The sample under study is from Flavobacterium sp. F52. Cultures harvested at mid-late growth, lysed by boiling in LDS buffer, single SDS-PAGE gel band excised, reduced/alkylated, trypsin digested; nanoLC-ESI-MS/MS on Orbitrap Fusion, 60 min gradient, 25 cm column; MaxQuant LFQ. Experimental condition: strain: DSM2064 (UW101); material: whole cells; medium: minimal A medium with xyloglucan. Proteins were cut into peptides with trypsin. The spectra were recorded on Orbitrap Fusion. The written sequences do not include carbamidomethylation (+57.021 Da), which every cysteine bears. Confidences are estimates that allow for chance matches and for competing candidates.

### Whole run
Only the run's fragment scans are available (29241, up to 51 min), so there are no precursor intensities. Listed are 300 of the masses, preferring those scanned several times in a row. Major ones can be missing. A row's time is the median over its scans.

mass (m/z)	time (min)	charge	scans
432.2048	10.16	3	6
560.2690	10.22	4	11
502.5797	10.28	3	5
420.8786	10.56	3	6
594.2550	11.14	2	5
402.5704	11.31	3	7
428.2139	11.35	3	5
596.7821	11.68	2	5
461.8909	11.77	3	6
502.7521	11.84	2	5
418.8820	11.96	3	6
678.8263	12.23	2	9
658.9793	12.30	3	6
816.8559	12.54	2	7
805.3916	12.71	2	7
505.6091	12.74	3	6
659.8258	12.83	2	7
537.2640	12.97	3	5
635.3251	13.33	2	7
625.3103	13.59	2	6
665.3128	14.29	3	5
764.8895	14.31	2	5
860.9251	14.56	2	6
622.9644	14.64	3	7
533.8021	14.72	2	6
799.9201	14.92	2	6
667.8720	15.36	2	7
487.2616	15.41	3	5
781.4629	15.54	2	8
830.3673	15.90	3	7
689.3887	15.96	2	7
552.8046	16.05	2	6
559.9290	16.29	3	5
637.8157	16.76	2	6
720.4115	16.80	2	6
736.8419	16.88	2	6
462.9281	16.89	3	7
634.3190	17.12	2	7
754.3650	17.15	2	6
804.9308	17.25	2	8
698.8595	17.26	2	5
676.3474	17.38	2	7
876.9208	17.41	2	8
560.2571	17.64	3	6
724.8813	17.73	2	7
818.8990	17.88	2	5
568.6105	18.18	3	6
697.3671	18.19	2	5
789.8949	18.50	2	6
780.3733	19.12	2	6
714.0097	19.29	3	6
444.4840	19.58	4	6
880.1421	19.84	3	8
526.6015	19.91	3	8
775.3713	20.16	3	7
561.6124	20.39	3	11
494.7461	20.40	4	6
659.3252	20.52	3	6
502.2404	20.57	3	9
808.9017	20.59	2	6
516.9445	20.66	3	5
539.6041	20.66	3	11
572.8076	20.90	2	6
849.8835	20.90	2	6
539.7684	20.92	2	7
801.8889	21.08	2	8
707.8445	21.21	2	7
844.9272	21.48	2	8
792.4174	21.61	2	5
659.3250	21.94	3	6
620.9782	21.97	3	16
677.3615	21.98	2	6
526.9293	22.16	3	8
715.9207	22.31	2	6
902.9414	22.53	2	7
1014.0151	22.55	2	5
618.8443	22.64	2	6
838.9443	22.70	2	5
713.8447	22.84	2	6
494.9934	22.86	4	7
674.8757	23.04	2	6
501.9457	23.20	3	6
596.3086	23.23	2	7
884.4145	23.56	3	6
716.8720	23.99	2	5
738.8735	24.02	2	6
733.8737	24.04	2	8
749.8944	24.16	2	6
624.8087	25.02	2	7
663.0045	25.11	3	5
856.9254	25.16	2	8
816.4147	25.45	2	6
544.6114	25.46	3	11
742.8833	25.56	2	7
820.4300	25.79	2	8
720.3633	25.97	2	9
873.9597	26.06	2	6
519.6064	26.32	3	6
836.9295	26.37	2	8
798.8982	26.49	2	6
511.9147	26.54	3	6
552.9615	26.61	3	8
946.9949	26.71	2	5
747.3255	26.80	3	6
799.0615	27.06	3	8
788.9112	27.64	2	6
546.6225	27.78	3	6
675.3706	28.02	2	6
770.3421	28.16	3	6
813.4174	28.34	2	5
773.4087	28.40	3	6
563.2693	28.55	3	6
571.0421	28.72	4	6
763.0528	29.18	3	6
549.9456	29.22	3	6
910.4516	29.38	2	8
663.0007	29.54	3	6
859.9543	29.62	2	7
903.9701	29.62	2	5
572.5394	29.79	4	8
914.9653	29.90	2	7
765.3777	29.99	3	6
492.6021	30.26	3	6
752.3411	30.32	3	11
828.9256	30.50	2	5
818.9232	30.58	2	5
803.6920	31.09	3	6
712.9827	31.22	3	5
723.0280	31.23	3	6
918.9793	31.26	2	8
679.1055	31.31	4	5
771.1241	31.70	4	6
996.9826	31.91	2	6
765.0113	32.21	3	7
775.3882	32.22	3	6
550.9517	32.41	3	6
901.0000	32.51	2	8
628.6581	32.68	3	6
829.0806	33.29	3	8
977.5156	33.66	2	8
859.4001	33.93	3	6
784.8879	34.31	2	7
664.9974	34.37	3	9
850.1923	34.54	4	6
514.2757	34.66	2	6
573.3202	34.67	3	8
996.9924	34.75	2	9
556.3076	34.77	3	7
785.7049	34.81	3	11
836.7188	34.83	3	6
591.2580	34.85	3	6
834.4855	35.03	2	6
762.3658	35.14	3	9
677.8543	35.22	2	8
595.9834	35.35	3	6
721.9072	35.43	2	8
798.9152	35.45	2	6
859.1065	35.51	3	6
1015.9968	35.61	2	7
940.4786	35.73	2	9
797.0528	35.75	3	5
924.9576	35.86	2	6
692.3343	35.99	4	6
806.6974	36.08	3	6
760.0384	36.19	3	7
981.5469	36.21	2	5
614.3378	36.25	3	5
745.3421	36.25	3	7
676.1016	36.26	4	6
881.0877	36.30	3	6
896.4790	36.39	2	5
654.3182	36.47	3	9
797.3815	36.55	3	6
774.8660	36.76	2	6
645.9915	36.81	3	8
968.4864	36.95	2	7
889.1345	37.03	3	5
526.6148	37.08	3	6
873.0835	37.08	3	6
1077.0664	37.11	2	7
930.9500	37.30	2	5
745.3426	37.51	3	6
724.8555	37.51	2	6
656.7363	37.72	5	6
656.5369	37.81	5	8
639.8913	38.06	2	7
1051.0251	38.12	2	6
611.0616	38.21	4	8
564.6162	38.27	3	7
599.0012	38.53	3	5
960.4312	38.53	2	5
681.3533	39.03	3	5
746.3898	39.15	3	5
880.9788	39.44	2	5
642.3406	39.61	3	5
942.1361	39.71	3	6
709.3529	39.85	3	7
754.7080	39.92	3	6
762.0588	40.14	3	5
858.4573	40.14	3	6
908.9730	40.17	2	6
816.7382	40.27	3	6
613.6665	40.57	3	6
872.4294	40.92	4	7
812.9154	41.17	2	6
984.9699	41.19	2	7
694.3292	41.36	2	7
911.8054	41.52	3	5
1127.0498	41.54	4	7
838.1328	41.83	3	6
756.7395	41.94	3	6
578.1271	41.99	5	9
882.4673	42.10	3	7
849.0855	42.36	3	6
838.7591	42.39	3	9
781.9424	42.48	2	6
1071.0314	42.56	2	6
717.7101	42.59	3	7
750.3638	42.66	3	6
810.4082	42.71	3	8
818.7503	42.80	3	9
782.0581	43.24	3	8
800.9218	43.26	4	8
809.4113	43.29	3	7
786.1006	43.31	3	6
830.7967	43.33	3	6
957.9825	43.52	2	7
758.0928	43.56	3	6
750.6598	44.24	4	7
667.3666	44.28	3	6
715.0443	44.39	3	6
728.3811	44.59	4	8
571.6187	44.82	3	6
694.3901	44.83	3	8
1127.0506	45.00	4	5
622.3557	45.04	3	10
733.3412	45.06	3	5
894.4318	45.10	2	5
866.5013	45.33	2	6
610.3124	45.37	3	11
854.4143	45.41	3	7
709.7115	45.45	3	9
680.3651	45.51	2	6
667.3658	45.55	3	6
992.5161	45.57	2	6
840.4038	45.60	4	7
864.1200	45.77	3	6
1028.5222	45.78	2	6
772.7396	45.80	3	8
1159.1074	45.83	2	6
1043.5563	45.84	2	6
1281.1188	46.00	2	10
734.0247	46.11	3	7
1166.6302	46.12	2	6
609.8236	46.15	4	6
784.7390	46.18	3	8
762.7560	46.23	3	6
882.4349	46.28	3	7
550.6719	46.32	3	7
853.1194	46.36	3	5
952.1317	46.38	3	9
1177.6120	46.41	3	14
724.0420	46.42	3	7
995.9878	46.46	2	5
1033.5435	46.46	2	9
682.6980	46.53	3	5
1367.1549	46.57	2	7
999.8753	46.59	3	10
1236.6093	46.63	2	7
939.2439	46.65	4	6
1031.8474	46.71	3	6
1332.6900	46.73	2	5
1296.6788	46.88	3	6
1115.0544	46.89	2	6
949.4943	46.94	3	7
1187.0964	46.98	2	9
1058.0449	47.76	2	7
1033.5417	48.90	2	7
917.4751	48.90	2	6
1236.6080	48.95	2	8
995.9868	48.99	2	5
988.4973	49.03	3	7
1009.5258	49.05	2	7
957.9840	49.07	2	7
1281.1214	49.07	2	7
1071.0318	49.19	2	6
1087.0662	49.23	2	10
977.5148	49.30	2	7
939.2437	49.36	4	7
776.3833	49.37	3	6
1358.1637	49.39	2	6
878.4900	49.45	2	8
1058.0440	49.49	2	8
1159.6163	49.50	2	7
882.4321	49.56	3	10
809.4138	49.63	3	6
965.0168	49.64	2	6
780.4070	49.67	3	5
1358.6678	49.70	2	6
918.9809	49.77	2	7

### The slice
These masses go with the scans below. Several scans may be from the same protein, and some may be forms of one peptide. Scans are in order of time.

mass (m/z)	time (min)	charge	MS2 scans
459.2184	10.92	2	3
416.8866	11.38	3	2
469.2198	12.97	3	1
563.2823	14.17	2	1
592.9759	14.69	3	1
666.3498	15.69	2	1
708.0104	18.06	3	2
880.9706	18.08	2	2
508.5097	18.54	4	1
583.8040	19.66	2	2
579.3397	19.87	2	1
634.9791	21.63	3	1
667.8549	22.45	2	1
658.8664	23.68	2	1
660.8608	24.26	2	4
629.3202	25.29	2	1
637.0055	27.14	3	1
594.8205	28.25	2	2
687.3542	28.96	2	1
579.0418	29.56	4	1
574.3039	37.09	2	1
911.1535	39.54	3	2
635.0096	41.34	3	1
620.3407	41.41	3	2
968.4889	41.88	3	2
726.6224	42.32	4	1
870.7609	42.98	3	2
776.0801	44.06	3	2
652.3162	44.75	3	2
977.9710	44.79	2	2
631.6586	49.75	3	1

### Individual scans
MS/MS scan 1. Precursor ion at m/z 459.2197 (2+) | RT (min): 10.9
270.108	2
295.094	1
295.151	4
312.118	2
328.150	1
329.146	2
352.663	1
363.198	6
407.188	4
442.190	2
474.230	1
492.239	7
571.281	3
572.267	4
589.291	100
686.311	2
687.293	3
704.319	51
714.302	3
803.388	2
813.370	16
Match: NVDPETSR, firm, 99%
Marked peaks:
589.291 y5
704.319 y6
492.239 y4
363.198 y3
295.151 y5(2+)
572.267 y5-17
687.293 y6-17
571.281 y5-18
329.146 b3
803.388 y7
686.311 y6-18
312.118 b3-17
474.230 y4-18
328.150 int. PET
352.663 y6(2+)

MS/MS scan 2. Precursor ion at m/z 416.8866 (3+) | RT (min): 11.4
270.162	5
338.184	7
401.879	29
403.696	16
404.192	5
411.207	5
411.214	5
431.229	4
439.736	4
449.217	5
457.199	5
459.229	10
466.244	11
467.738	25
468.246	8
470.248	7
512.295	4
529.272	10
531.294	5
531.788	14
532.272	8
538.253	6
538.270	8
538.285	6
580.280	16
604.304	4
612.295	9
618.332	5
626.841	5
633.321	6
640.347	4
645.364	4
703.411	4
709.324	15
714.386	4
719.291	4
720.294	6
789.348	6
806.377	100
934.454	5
Match: WKKPENQYR, firm, 99%
Marked peaks:
806.377 y6
467.738 y7(2+)
580.280 y4
403.696 y6(2+)
709.324 y5
531.788 y8(2+)
466.244 y3
459.229 y7-17(2+)
338.184 y2
789.348 y6-17
449.217 y3-17
411.214 precursor-17(3+)

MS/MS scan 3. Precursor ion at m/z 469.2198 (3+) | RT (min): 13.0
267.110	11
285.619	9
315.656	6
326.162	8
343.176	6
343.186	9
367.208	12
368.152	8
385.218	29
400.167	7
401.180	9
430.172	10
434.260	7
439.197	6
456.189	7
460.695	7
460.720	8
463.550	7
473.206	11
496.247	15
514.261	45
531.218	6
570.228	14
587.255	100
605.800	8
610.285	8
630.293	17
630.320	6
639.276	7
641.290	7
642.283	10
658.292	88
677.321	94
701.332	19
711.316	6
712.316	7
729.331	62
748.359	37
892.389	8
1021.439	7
Match: WREDAAYEHTK, firm, 99%
Source protein: tRNA (guanine-N(1)-)-methyltransferase (trmD, A0A444VXU9, Flavobacterium anhuiense)
Marked peaks:
587.255 b4
677.321 y5
658.292 b5
729.331 b6
514.261 y4
748.359 y6
385.218 y3
701.332 a6
630.293 a5
496.247 y4-18
570.228 b4-17
367.208 y3-18
267.110 int. EH
430.172 int. YEH
401.180 int. RED
285.619 b4-17(2+)
343.186 b2
892.389 b7
610.285 y10(2+)
326.162 b2-17
463.550 precursor-17(3+)
1021.439 b8
711.316 b6-18
531.218 int. YEHT

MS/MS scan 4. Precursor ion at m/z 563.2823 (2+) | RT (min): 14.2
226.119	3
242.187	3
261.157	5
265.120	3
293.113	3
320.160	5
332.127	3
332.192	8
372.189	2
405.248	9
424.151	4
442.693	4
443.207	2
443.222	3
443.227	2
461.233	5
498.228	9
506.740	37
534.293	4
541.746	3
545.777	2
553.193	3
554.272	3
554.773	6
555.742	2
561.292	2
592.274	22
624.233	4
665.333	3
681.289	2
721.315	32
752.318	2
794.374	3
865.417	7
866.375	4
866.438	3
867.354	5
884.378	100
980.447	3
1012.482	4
Match: LKYEMEANK, firm, 99%
Marked peaks:
884.378 y7
506.740 y8(2+)
721.315 y6
592.274 y5
405.248 b3
498.228 y8-17(2+)
332.192 y3
865.417 b7
554.773 precursor-17(2+)
261.157 y2
461.233 y4
867.354 y7-17
442.693 y7(2+)
534.293 b4
866.375 y7-18
1012.482 y8
424.151 int. YEM
554.272 precursor-18(2+)
794.374 b6
293.113 int. YE
242.187 b2
553.193 int. YEME
665.333 b5
332.127 int. MEA
265.120 int. YE-28
443.227 y4-18

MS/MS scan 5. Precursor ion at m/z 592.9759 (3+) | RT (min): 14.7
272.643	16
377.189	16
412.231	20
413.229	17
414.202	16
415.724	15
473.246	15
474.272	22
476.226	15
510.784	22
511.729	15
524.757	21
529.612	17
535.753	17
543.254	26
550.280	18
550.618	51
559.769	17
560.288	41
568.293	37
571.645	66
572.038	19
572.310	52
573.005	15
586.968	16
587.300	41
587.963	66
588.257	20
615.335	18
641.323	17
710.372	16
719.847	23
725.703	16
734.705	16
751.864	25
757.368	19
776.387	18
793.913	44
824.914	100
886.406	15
Match: KPIVM[Oxidation]QGHLDMVHQK, good, 90%
Source protein: Cytosol non-specific dipeptidase (NU08_3654, A0A444VUF1, Flavobacterium anhuiense)
Marked peaks:
824.914 y14(2+)
571.645 precursor-64(3+)
587.300 precursor-17(3+)
568.293 b10(2+)
719.847 y12(2+)
510.784 b9(2+)
412.231 y3
757.368 y6
550.280 y14(3+)
776.387 y13(2+)
586.968 precursor-18(3+)

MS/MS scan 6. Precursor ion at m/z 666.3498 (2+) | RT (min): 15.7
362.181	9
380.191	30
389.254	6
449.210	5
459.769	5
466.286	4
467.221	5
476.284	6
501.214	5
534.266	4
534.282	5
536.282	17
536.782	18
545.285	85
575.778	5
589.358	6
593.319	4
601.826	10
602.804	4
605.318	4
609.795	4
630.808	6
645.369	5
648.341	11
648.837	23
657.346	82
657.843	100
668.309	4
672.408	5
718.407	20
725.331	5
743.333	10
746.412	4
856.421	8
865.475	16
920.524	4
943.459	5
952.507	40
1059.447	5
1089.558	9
Match: EIHSFELSNKK, firm, 99%
Marked peaks:
657.843 precursor-17(2+)
545.285 y9(2+)
657.346 precursor-18(2+)
952.507 y8
380.191 b3
718.407 y6
536.782 y9-17(2+)
536.282 y9-18(2+)
865.475 y7
601.826 y10(2+)
743.333 b6
362.181 b3-18
1089.558 y9
856.421 b7
589.358 y5
389.254 y3
476.284 y4
943.459 b8
467.221 b4
449.210 b4-18
725.331 b6-18
593.319 y10-17(2+)

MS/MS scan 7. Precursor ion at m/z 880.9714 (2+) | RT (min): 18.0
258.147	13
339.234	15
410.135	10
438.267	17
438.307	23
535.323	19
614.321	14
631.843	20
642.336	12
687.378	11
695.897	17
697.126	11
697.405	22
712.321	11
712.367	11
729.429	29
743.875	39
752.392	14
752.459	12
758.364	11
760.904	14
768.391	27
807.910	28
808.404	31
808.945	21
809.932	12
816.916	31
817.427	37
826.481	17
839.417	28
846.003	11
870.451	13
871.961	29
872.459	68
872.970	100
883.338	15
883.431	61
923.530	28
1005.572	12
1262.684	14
Match: KPIVMQGHLDMVHQK, good, 90%
Source protein: Cytosol non-specific dipeptidase (NU08_3654, A0A444VUF1, Flavobacterium anhuiense)
Marked peaks:
872.459 precursor-17(2+)
743.875 b13(2+)
816.916 y14(2+)
808.404 y14-17(2+)
871.961 precursor-18(2+)
807.910 b14(2+)
768.391 y13(2+)
438.307 b4
697.405 b6
339.234 b3
870.451 y7
258.147 y2-17
642.336 y5
Likely co-fragmented peptide: EEIKPNQPPPPPPPPK [z=2] - y4 438.267, y5 535.323, y7 729.429, y8 826.481, b7 839.417, y9 923.530, y12 1262.684

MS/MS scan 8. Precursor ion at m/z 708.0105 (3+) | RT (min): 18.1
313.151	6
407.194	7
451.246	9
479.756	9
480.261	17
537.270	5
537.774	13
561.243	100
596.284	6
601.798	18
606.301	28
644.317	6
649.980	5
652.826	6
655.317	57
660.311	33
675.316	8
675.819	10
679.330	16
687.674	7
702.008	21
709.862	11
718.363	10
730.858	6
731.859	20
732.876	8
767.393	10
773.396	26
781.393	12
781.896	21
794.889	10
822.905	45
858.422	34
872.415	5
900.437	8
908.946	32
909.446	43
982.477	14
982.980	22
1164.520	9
Match: SAFTAGQKEEN[Deamidated]GKLVPCER, firm, 99%
Marked peaks:
561.243 y4
655.317 y17(3+)
822.905 y14(2+)
909.446 y16(2+) isotope
858.422 y15(2+)
660.311 y5
908.946 y16(2+)
606.301 y16(3+)
773.396 y6
982.980 y17(2+) isotope
702.008 precursor-18(3+)
781.896 b15(2+) isotope
731.859 b14(2+)
601.798 y10(2+)
982.477 y17(2+)
781.393 b15(2+)
675.819 b13(2+) isotope
1164.520 b11
451.246 y7(2+)
479.756 y8(2+)
675.316 b13(2+)
900.437 y16-17(2+)
407.194 b4
537.270 y9(2+)

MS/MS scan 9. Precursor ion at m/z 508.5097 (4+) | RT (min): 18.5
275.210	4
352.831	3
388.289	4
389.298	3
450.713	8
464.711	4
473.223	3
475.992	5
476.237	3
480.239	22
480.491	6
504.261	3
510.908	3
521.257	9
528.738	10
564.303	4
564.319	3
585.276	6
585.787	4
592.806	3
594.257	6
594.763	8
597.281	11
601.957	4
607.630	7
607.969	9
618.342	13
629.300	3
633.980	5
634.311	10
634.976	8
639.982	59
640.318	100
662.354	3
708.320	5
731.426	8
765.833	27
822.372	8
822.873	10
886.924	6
Match: LPMRPDHGHQMLDDLKK, firm, 99%
Source protein: Mannonate dehydratase (uxuA_2, A0AAC9D2E6, Flavobacterium anhuiense)
Marked peaks:
640.318 y16(3+) isotope
639.982 y16(3+)
480.239 y16(4+)
618.342 y5
597.281 int. PMRPD
822.873 b14(2+) isotope
521.257 b9(2+)
607.969 y15(3+) isotope
822.372 b14(2+)
731.426 y6
607.630 y15(3+)
480.491 y16(4+) isotope
585.276 b10(2+)
388.289 y3
275.210 y2
564.303 y9(2+)
592.806 y10(2+)

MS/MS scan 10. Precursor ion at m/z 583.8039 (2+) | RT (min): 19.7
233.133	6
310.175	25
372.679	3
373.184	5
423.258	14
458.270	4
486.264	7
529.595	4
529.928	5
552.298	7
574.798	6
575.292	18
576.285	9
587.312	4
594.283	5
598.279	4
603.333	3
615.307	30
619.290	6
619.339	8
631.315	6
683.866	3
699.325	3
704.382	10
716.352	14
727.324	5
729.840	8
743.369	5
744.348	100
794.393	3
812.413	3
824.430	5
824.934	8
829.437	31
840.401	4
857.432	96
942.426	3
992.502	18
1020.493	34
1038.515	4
Match: RSEIEELYK, firm, 99%
Marked peaks:
744.348 b6
857.432 b7
1020.493 b8
829.437 a7
615.307 b5
310.175 y2
992.502 a8
575.292 precursor-17(2+)
423.258 y3
716.352 a6
552.298 y4
486.264 b4
574.798 precursor-18(2+)
373.184 b3
727.324 b6-17
458.270 a4
840.401 b7-17
598.279 b5-17
587.312 a5
372.679 b6(2+)

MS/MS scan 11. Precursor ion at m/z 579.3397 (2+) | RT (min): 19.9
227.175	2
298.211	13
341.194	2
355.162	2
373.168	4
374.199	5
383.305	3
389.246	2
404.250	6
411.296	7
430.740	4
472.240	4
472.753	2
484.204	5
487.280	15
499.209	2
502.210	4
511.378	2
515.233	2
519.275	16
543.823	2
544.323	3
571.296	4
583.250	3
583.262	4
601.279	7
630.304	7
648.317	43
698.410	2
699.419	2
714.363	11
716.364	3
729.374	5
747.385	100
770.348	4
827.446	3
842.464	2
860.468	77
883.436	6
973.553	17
Match: ALIIVEDKEK, firm, 99%
Source protein: ATP-dependent RNA helicase RhlE (rhlE_2, A0AAC9D2T9, Flavobacterium anhuiense)
Marked peaks:
747.385 y6
860.468 y7
648.317 y5
973.553 y8
519.275 y4
487.280 y8(2+)
298.211 b3
630.304 y5-18
411.296 b4
404.250 y3
374.199 y6(2+)
729.374 y6-18
472.240 int. VEDK
430.740 y7(2+)
373.168 int. EDK
502.210 int. EDKE
544.323 y9(2+) isotope
543.823 y9(2+)
842.464 y7-18
355.162 int. EDK-18
227.175 int. LI

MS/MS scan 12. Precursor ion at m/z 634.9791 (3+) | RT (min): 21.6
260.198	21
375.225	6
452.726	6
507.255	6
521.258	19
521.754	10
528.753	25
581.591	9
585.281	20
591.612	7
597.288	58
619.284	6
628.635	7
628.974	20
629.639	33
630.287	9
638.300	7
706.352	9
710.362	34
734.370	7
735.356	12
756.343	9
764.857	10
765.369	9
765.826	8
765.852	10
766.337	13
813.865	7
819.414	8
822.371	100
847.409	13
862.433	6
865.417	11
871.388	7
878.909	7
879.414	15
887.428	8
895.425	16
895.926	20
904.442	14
Relative to scan 9, the neutral mass is about 128.09 Da lighter. Shared peaks include that scan's b9(2+), b10(2+) and b14(2+). Moved by the same mass, divided by the ion's charge: scan 9's y3 to 260.198 (y2 here), y10(2+) to 528.753 (y9(2+) here).
Match: LPMRPDHGHQMLDDLK, firm, 99%
Source protein: Mannonate dehydratase (uxuA_2, A0AAC9D2E6, Flavobacterium anhuiense)
Marked peaks:
822.371 b14(2+)
597.288 y10(2+)
710.362 b6
528.753 y9(2+)
260.198 y2
628.974 precursor-18(3+)
895.926 y15(2+) isotope
585.281 b10(2+)
521.258 b9(2+)
895.425 y15(2+)
904.442 b8
847.409 b7
764.857 b13(2+)
756.343 b13-17(2+)
887.428 b8-17
734.370 y6
813.865 b14-17(2+)
878.909 b15(2+)
862.433 y7
375.225 y3
452.726 b8(2+)

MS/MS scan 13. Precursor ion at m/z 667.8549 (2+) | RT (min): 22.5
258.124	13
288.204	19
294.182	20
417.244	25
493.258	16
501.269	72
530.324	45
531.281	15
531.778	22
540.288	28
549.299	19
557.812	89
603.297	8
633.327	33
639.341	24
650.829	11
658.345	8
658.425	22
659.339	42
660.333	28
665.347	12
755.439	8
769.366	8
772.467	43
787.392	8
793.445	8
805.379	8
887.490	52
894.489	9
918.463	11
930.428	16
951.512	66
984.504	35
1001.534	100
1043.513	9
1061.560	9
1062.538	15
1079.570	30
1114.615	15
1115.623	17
Match: GYINDNKIELR, firm, 99%
Source protein: Lipoprotein (SAMN02927916_1506, A0ABY0LIR0, Flavobacterium anhuiense)
Marked peaks:
1001.534 y8
557.812 y9(2+)
501.269 y8(2+)
887.490 y7
530.324 y4
772.467 y6
659.339 precursor-17(2+)
984.504 y8-17
417.244 y3
639.341 y10(2+)
658.425 y5
288.204 y2
549.299 y9-17(2+)
1115.623 y9 isotope
1114.615 y9
918.463 b8
755.439 y6-17
805.379 b7
Likely co-fragmented peptide: AWQGTKEEIFK [z=2] - b2 258.124, y2 294.182, y5 665.347, y6 793.445, y7 894.489, b8 930.428, y8 951.512, b9 1043.513, y9 1079.570

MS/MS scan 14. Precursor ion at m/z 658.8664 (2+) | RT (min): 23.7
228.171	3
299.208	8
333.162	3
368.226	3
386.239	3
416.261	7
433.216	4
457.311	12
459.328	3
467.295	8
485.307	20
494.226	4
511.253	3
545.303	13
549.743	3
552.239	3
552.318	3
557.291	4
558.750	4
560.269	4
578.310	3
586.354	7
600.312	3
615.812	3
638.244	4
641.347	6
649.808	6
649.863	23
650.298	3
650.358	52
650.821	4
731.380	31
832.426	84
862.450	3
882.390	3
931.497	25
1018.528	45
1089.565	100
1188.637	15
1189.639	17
Match: KVASVTWEQIR, firm, 99%
Source protein: Large ribosomal subunit protein uL11 (rplK, A0AAC9GGT5, Flavobacterium anhuiense)
Marked peaks:
1089.565 y9
832.426 y6
650.358 precursor-17(2+)
1018.528 y8
731.380 y5
931.497 y7
649.863 precursor-18(2+)
485.307 b5
1189.639 y10 isotope
1188.637 y10
545.303 y4
457.311 a5
467.295 b5-18
299.208 b3
586.354 b6
416.261 y3
386.239 b4
368.226 b4-18
228.171 b2

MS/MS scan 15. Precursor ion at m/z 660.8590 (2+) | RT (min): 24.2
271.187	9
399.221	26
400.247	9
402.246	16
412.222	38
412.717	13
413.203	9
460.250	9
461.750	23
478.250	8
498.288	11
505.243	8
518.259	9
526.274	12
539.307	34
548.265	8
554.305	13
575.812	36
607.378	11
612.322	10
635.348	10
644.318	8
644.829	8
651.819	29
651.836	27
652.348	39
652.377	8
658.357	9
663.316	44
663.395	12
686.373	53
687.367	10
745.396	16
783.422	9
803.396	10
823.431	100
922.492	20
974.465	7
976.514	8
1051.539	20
Match: GLVEVHFHNLR, firm, 99%
Source protein: tRNA (guanine-N(1)-)-methyltransferase (trmD, A0A444VXU9, Flavobacterium anhuiense)
Marked peaks:
823.431 y6
686.373 y5
652.348 precursor-17(2+)
412.222 y6(2+)
575.812 y9(2+)
539.307 y4
399.221 b4
461.750 y7(2+)
922.492 y7
1051.539 y8
402.246 y3
526.274 y8(2+)
498.288 b5
635.348 b6
460.250 b8(2+)

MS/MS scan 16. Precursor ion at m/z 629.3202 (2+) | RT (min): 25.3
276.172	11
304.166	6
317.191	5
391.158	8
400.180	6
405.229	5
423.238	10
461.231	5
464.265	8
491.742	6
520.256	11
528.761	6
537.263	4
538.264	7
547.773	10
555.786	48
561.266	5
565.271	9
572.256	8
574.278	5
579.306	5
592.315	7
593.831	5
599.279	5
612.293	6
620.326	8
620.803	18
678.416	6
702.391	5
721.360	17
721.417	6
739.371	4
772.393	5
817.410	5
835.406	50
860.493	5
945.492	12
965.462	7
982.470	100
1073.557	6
Match: FKFNEQFAAR, firm, 99%
Marked peaks:
982.470 y8
835.406 y7
555.786 y9(2+)
620.803 precursor-17(2+)
721.360 y6
276.172 b2
520.256 b4-17
423.238 b3
391.158 int. FNE
620.326 precursor-18(2+)
464.265 y4
592.315 y5
965.462 y8-17
491.742 y8(2+)
817.410 y7-18
405.229 b3-18
317.191 y3

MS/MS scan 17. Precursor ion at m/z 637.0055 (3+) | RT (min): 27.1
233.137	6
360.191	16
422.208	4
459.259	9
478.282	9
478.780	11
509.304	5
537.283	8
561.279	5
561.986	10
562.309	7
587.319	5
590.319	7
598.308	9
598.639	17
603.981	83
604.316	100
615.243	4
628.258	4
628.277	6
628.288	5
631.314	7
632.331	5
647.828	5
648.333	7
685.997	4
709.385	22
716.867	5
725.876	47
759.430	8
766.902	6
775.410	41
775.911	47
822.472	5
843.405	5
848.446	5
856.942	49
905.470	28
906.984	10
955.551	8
Match: unassigned

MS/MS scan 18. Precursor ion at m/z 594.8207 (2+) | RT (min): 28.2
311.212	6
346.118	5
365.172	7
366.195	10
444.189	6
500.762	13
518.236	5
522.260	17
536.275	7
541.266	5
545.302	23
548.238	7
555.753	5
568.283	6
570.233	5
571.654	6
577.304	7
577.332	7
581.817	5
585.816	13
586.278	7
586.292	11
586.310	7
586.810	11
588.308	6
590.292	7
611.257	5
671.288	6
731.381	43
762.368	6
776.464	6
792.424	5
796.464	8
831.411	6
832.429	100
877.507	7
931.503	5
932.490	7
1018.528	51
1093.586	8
Compared with scan 14, the neutral mass is about 128.09 Da lighter. The peaks in common include that scan's y4, y5, y6, y7 and y8.
Match: VASVTWEQIR, firm, 99%
Source protein: Large ribosomal subunit protein uL11 (rplK, A0AAC9GGT5, Flavobacterium anhuiense)
Marked peaks:
832.429 y6
1018.528 y8
731.381 y5
545.302 y4
500.762 y8-18(2+)
585.816 precursor-18(2+)
366.195 y5(2+)
586.310 precursor-17(2+)
444.189 int. WEQ
931.503 y7

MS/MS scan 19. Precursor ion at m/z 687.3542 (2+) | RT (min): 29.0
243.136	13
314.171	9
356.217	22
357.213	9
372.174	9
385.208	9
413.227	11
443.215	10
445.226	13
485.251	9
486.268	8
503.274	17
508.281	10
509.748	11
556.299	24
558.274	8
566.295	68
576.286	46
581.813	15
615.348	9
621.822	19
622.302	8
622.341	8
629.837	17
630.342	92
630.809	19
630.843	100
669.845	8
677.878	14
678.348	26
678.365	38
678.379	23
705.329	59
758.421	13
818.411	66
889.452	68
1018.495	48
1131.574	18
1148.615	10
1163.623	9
Match: LELEALEYHTR, tentative, 50% or IELEALEYHTR, tentative, 50%
Source protein: TetR/AcrR family transcriptional regulator (EJB19_15415, A0AA94F0M2, Flavobacterium columnare)
Marked peaks for the first candidate:
566.295 y9(2+)
889.452 y7
818.411 y6
705.329 y5
1018.495 y8
576.286 y4
678.348 precursor-18(2+)
556.299 b5
356.217 b3
630.809 y10(2+)
1131.574 y9
243.136 b2
445.226 y7(2+)
509.748 y8(2+)
413.227 y3
443.215 int. ELEA
372.174 int. ELE
314.171 int. LEA
485.251 b4
622.302 y10-17(2+)
558.274 y4-18

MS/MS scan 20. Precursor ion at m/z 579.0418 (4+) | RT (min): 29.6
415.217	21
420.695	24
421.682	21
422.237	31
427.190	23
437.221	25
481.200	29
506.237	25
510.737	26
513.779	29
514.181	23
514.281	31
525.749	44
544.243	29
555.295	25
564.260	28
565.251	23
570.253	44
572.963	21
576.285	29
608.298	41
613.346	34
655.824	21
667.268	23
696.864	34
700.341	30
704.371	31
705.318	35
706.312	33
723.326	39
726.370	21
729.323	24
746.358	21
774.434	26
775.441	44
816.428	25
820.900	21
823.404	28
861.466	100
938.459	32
Match: TLELHDIDVDTAESGEEALKK, good, 90%
Marked peaks:
861.466 y8
700.341 y19(3+)
576.285 b10(2+)
774.434 y7
746.358 y14(2+)

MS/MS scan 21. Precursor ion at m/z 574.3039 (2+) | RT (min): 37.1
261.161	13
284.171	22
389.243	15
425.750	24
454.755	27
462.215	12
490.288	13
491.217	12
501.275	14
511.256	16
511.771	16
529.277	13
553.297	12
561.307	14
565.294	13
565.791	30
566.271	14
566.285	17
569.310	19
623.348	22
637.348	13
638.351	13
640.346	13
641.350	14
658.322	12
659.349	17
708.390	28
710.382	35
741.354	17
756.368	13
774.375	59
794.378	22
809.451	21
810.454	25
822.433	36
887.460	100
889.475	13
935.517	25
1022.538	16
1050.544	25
Match: PDLNAFTIEK, firm, 99%
Source protein: Large ribosomal subunit protein uL11 (rplK, A0AAC9GGT5, Flavobacterium anhuiense)
Marked peaks:
822.433 y7
565.791 precursor-17(2+)
708.390 y6
935.517 y8
1050.544 y9
741.354 b7-18
511.256 b5
389.243 y3
565.294 precursor-18(2+)
637.348 y5
490.288 y4
658.322 b6

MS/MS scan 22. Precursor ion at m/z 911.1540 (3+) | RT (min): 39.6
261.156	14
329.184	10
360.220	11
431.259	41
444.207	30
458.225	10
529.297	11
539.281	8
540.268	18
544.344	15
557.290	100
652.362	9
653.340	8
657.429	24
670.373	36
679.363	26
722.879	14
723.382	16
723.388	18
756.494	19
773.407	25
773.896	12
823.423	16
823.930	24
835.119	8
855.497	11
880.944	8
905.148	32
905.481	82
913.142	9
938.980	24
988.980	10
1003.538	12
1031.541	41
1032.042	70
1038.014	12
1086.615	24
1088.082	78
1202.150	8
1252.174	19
Match: no peptide assigned

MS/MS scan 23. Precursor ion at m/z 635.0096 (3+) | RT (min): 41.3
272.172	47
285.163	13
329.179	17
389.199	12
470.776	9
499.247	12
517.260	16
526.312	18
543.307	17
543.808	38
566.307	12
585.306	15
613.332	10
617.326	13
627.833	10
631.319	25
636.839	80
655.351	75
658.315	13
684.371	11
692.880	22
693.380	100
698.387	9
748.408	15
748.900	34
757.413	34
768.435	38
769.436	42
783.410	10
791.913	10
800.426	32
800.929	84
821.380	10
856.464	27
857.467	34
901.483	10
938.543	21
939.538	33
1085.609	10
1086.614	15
Match: no reliable match
Some peaks fit a peptide that may have been co-isolated: TSISQLGEFGLIEHLTR [z=3] - b5 517.260, y4 526.312, y5 655.351, y6 768.435, y8 938.543, y9 1085.609

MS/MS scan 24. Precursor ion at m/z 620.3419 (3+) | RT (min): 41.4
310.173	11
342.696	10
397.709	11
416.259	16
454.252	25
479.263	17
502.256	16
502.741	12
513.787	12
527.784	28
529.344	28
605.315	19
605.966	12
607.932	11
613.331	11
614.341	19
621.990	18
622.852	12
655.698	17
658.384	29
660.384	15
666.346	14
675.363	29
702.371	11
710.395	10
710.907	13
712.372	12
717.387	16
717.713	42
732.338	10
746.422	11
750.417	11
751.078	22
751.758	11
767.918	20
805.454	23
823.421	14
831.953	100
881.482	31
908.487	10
Match: no confident match

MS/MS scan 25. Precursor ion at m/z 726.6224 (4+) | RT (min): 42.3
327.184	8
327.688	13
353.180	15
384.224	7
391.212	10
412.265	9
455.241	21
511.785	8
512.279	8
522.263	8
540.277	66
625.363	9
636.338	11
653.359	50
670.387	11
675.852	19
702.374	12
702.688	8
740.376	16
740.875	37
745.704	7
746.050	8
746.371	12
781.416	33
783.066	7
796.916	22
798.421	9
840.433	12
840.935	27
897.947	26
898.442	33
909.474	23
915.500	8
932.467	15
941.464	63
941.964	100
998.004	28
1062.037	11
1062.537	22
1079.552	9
Match: PNSLQLQQLSDSLEGTLFYDELHKK, firm, 99%
Marked peaks:
941.964 y16(2+) isotope
540.277 b5
941.464 y16(2+)
653.359 b6
781.416 b7
898.442 y15(2+) isotope
998.004 y17(2+)
897.947 y15(2+)
909.474 b8
796.916 y13(2+)
1062.537 y18(2+) isotope
675.852 y11(2+)
740.376 y12(2+)
840.433 y14(2+)
636.338 b6-17
1062.037 y18(2+)
412.265 y3
1079.552 y8
625.363 a6
512.279 a5
522.263 b5-18

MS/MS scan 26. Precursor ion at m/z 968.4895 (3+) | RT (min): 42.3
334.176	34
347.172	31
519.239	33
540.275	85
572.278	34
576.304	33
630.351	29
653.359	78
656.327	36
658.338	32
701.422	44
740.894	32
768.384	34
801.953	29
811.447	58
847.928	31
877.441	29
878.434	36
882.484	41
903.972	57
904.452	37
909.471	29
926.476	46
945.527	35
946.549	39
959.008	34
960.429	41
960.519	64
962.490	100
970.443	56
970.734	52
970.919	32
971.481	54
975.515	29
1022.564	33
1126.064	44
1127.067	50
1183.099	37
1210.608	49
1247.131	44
The same neutral mass as scan 25, in a different charge state and at about the same time. Shared peaks include that scan's b5, b6 and b8.
Match: PNSLQLQQLSDSLEGTLFYDELHKK, tentative, 60% or another sequence or form, tentative, 40%
Marked peaks:
962.490 precursor-18(3+)
540.275 b5
653.359 b6
1126.064 y19(2+)
1022.564 b9
909.471 b8

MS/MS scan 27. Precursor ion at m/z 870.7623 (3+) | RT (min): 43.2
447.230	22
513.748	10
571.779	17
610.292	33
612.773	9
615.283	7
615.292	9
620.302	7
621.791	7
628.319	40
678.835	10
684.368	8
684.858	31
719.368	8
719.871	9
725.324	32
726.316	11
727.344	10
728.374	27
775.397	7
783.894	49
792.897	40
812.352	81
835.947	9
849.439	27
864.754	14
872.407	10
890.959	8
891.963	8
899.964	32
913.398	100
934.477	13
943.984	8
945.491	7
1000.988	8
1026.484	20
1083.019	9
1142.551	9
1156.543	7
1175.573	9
Match: WILDRN[Deamidated]DVEILSEITSDYGQSR, fair, 75% or another sequence or form, speculative, 25%
Marked peaks:
913.398 y8
812.352 y7
783.894 b13-18(2+)
792.897 b13(2+)
628.319 b10(2+)
610.292 y5
725.324 y6
899.964 b15(2+)
684.858 b11(2+)
728.374 b12(2+)
849.439 b14(2+)
447.230 y4
1026.484 y9
571.779 b9(2+)
864.754 precursor-18(3+)
934.477 b16-18(2+)
513.748 y9(2+)
1142.551 b9
612.773 y11-18(2+)
719.871 b12-17(2+)
719.368 b12-18(2+)
890.959 b15-18(2+)
1000.988 b17(2+)
621.791 y11(2+)

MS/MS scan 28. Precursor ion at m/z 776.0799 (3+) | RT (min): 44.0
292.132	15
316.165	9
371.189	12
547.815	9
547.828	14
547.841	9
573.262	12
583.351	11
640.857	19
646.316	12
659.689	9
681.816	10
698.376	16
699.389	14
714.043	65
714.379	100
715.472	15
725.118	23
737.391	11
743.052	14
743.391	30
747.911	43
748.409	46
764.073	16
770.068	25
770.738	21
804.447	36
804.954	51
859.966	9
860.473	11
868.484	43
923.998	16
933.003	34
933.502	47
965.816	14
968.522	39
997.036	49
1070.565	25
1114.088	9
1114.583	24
Match: none found

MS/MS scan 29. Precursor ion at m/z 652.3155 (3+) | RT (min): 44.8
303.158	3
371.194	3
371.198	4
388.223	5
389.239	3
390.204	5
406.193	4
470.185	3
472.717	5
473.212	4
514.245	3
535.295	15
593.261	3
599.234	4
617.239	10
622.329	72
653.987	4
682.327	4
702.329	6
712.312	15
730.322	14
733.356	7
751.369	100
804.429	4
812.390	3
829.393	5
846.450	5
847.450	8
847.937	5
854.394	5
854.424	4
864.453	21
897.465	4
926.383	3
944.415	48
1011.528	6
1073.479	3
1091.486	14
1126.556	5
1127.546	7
Match: EKDDELVDFLESFNVR, firm, 99%
Marked peaks:
751.369 y6
622.329 y5
944.415 b8
864.453 y7
712.312 b6-18
535.295 y4
1091.486 b9
730.322 b6
617.239 b5
733.356 y6-18
1011.528 y8
702.329 a6
390.204 int. FLE
846.450 y7-18
472.717 b8(2+)
388.223 y3
1126.556 y9
829.393 b7
599.234 b5-18
371.198 y3-17
406.193 b7-18(2+)
1073.479 b9-18
470.185 b4-18
303.158 y5-17(2+)

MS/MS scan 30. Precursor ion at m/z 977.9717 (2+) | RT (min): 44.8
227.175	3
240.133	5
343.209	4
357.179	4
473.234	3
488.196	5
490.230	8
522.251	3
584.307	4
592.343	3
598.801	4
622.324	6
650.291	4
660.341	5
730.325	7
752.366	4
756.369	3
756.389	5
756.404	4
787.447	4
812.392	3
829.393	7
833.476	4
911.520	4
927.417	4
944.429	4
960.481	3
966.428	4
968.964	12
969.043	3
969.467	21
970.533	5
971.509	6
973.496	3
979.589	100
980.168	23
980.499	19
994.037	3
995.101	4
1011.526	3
The same neutral mass as scan 29, at another charge and at about the same time. Recurring here: scan 29's b6, b7, b8, y5 and y8.
Match: EKDDELVDFLESFNVR, good, 90%
Marked peaks:
969.467 precursor-17(2+)
968.964 precursor-18(2+)
730.325 b6
829.393 b7
622.324 y5
240.133 b2-18
488.196 b4
944.429 b8
1011.526 y8

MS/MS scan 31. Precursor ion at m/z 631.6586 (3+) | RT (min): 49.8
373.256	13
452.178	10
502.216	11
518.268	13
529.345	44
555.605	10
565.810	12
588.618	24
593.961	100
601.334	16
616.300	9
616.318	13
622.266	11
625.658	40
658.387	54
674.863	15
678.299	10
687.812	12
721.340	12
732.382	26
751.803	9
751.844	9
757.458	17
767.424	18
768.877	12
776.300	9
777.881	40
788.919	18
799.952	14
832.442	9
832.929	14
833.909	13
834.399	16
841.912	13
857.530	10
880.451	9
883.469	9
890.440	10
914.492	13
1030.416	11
Match: LPQIDGSMHFTASTFLK, good, 90%
Marked peaks:
593.961 y16(3+)
625.658 precursor-18(3+)
777.881 y14(2+)
767.424 y7
914.492 y8
841.912 y15(2+)
721.340 y13(2+)
768.877 y14-18(2+)
890.440 y16(2+)
Likely co-fragmented peptide: TFIATDQEEVVEGVVVR [z=3] - y3 373.256, y5 529.345, y6 658.387, y7 757.458

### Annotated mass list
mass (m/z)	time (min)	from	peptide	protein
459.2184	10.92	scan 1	NVDPETSR	-
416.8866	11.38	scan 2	WKKPENQYR	-
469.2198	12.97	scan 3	WREDAAYEHTK	trmD
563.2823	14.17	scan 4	LKYEMEANK	-
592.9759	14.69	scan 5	KPIVM[Oxidation]QGHLDMVHQK	Cytosol non-specific dipeptidase (A0A444VUF1)
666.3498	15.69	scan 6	EIHSFELSNKK	-
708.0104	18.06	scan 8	SAFTAGQKEEN[Deamidated]GKLVPCER	-
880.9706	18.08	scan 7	KPIVMQGHLDMVHQK	Cytosol non-specific dipeptidase (A0A444VUF1)
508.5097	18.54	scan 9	LPMRPDHGHQMLDDLKK	Mannonate dehydratase (A0AAC9D2E6)
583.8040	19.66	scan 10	RSEIEELYK	-
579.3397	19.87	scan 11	ALIIVEDKEK	ATP-dependent RNA helicase RhlE (A0AAC9D2T9)
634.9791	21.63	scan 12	LPMRPDHGHQMLDDLK	Mannonate dehydratase (A0AAC9D2E6)
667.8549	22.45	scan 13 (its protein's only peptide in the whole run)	GYINDNKIELR	Lipoprotein (A0ABY0LIR0) (rests on one peptide)
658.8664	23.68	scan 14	KVASVTWEQIR	rplK
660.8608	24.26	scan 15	GLVEVHFHNLR	trmD
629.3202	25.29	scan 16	FKFNEQFAAR	-
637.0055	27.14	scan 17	unassigned	-
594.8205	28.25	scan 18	VASVTWEQIR	rplK
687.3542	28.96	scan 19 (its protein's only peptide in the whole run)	LELEALEYHTR (I or L uncertain)	TetR/AcrR family transcriptional regulator (A0AA94F0M2) (rests on one peptide)
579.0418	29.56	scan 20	TLELHDIDVDTAESGEEALKK	-
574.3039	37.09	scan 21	PDLNAFTIEK	rplK
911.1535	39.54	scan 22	unassigned	-
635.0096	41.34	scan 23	unassigned	-
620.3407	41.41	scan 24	unassigned	-
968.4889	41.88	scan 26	PNSLQLQQLSDSLEGTLFYDELHKK (uncertain)	-
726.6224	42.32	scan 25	PNSLQLQQLSDSLEGTLFYDELHKK	-
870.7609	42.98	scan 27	WILDRN[Deamidated]DVEILSEITSDYGQSR (uncertain)	-
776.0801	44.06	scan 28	unassigned	-
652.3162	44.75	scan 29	EKDDELVDFLESFNVR	-
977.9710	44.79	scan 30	EKDDELVDFLESFNVR	-
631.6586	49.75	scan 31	LPQIDGSMHFTASTFLK	-

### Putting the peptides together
- Scans 3 and 15: 2 peptides of tRNA (guanine-N(1)-)-methyltransferase (trmD, A0A444VXU9, Flavobacterium anhuiense). These scans cover residues 29-39 and 206-216 of its 225 residues.
- Scans 9 and 12: 2 peptides of Mannonate dehydratase (uxuA_2, A0AAC9D2E6, Flavobacterium anhuiense). These scans cover residues 349-365 of its 394 residues.
- Scans 14, 18 and 21: 3 peptides of Large ribosomal subunit protein uL11 (rplK, A0AAC9GGT5, Flavobacterium anhuiense). These scans cover residues 96-106 and 114-123 of its 145 residues.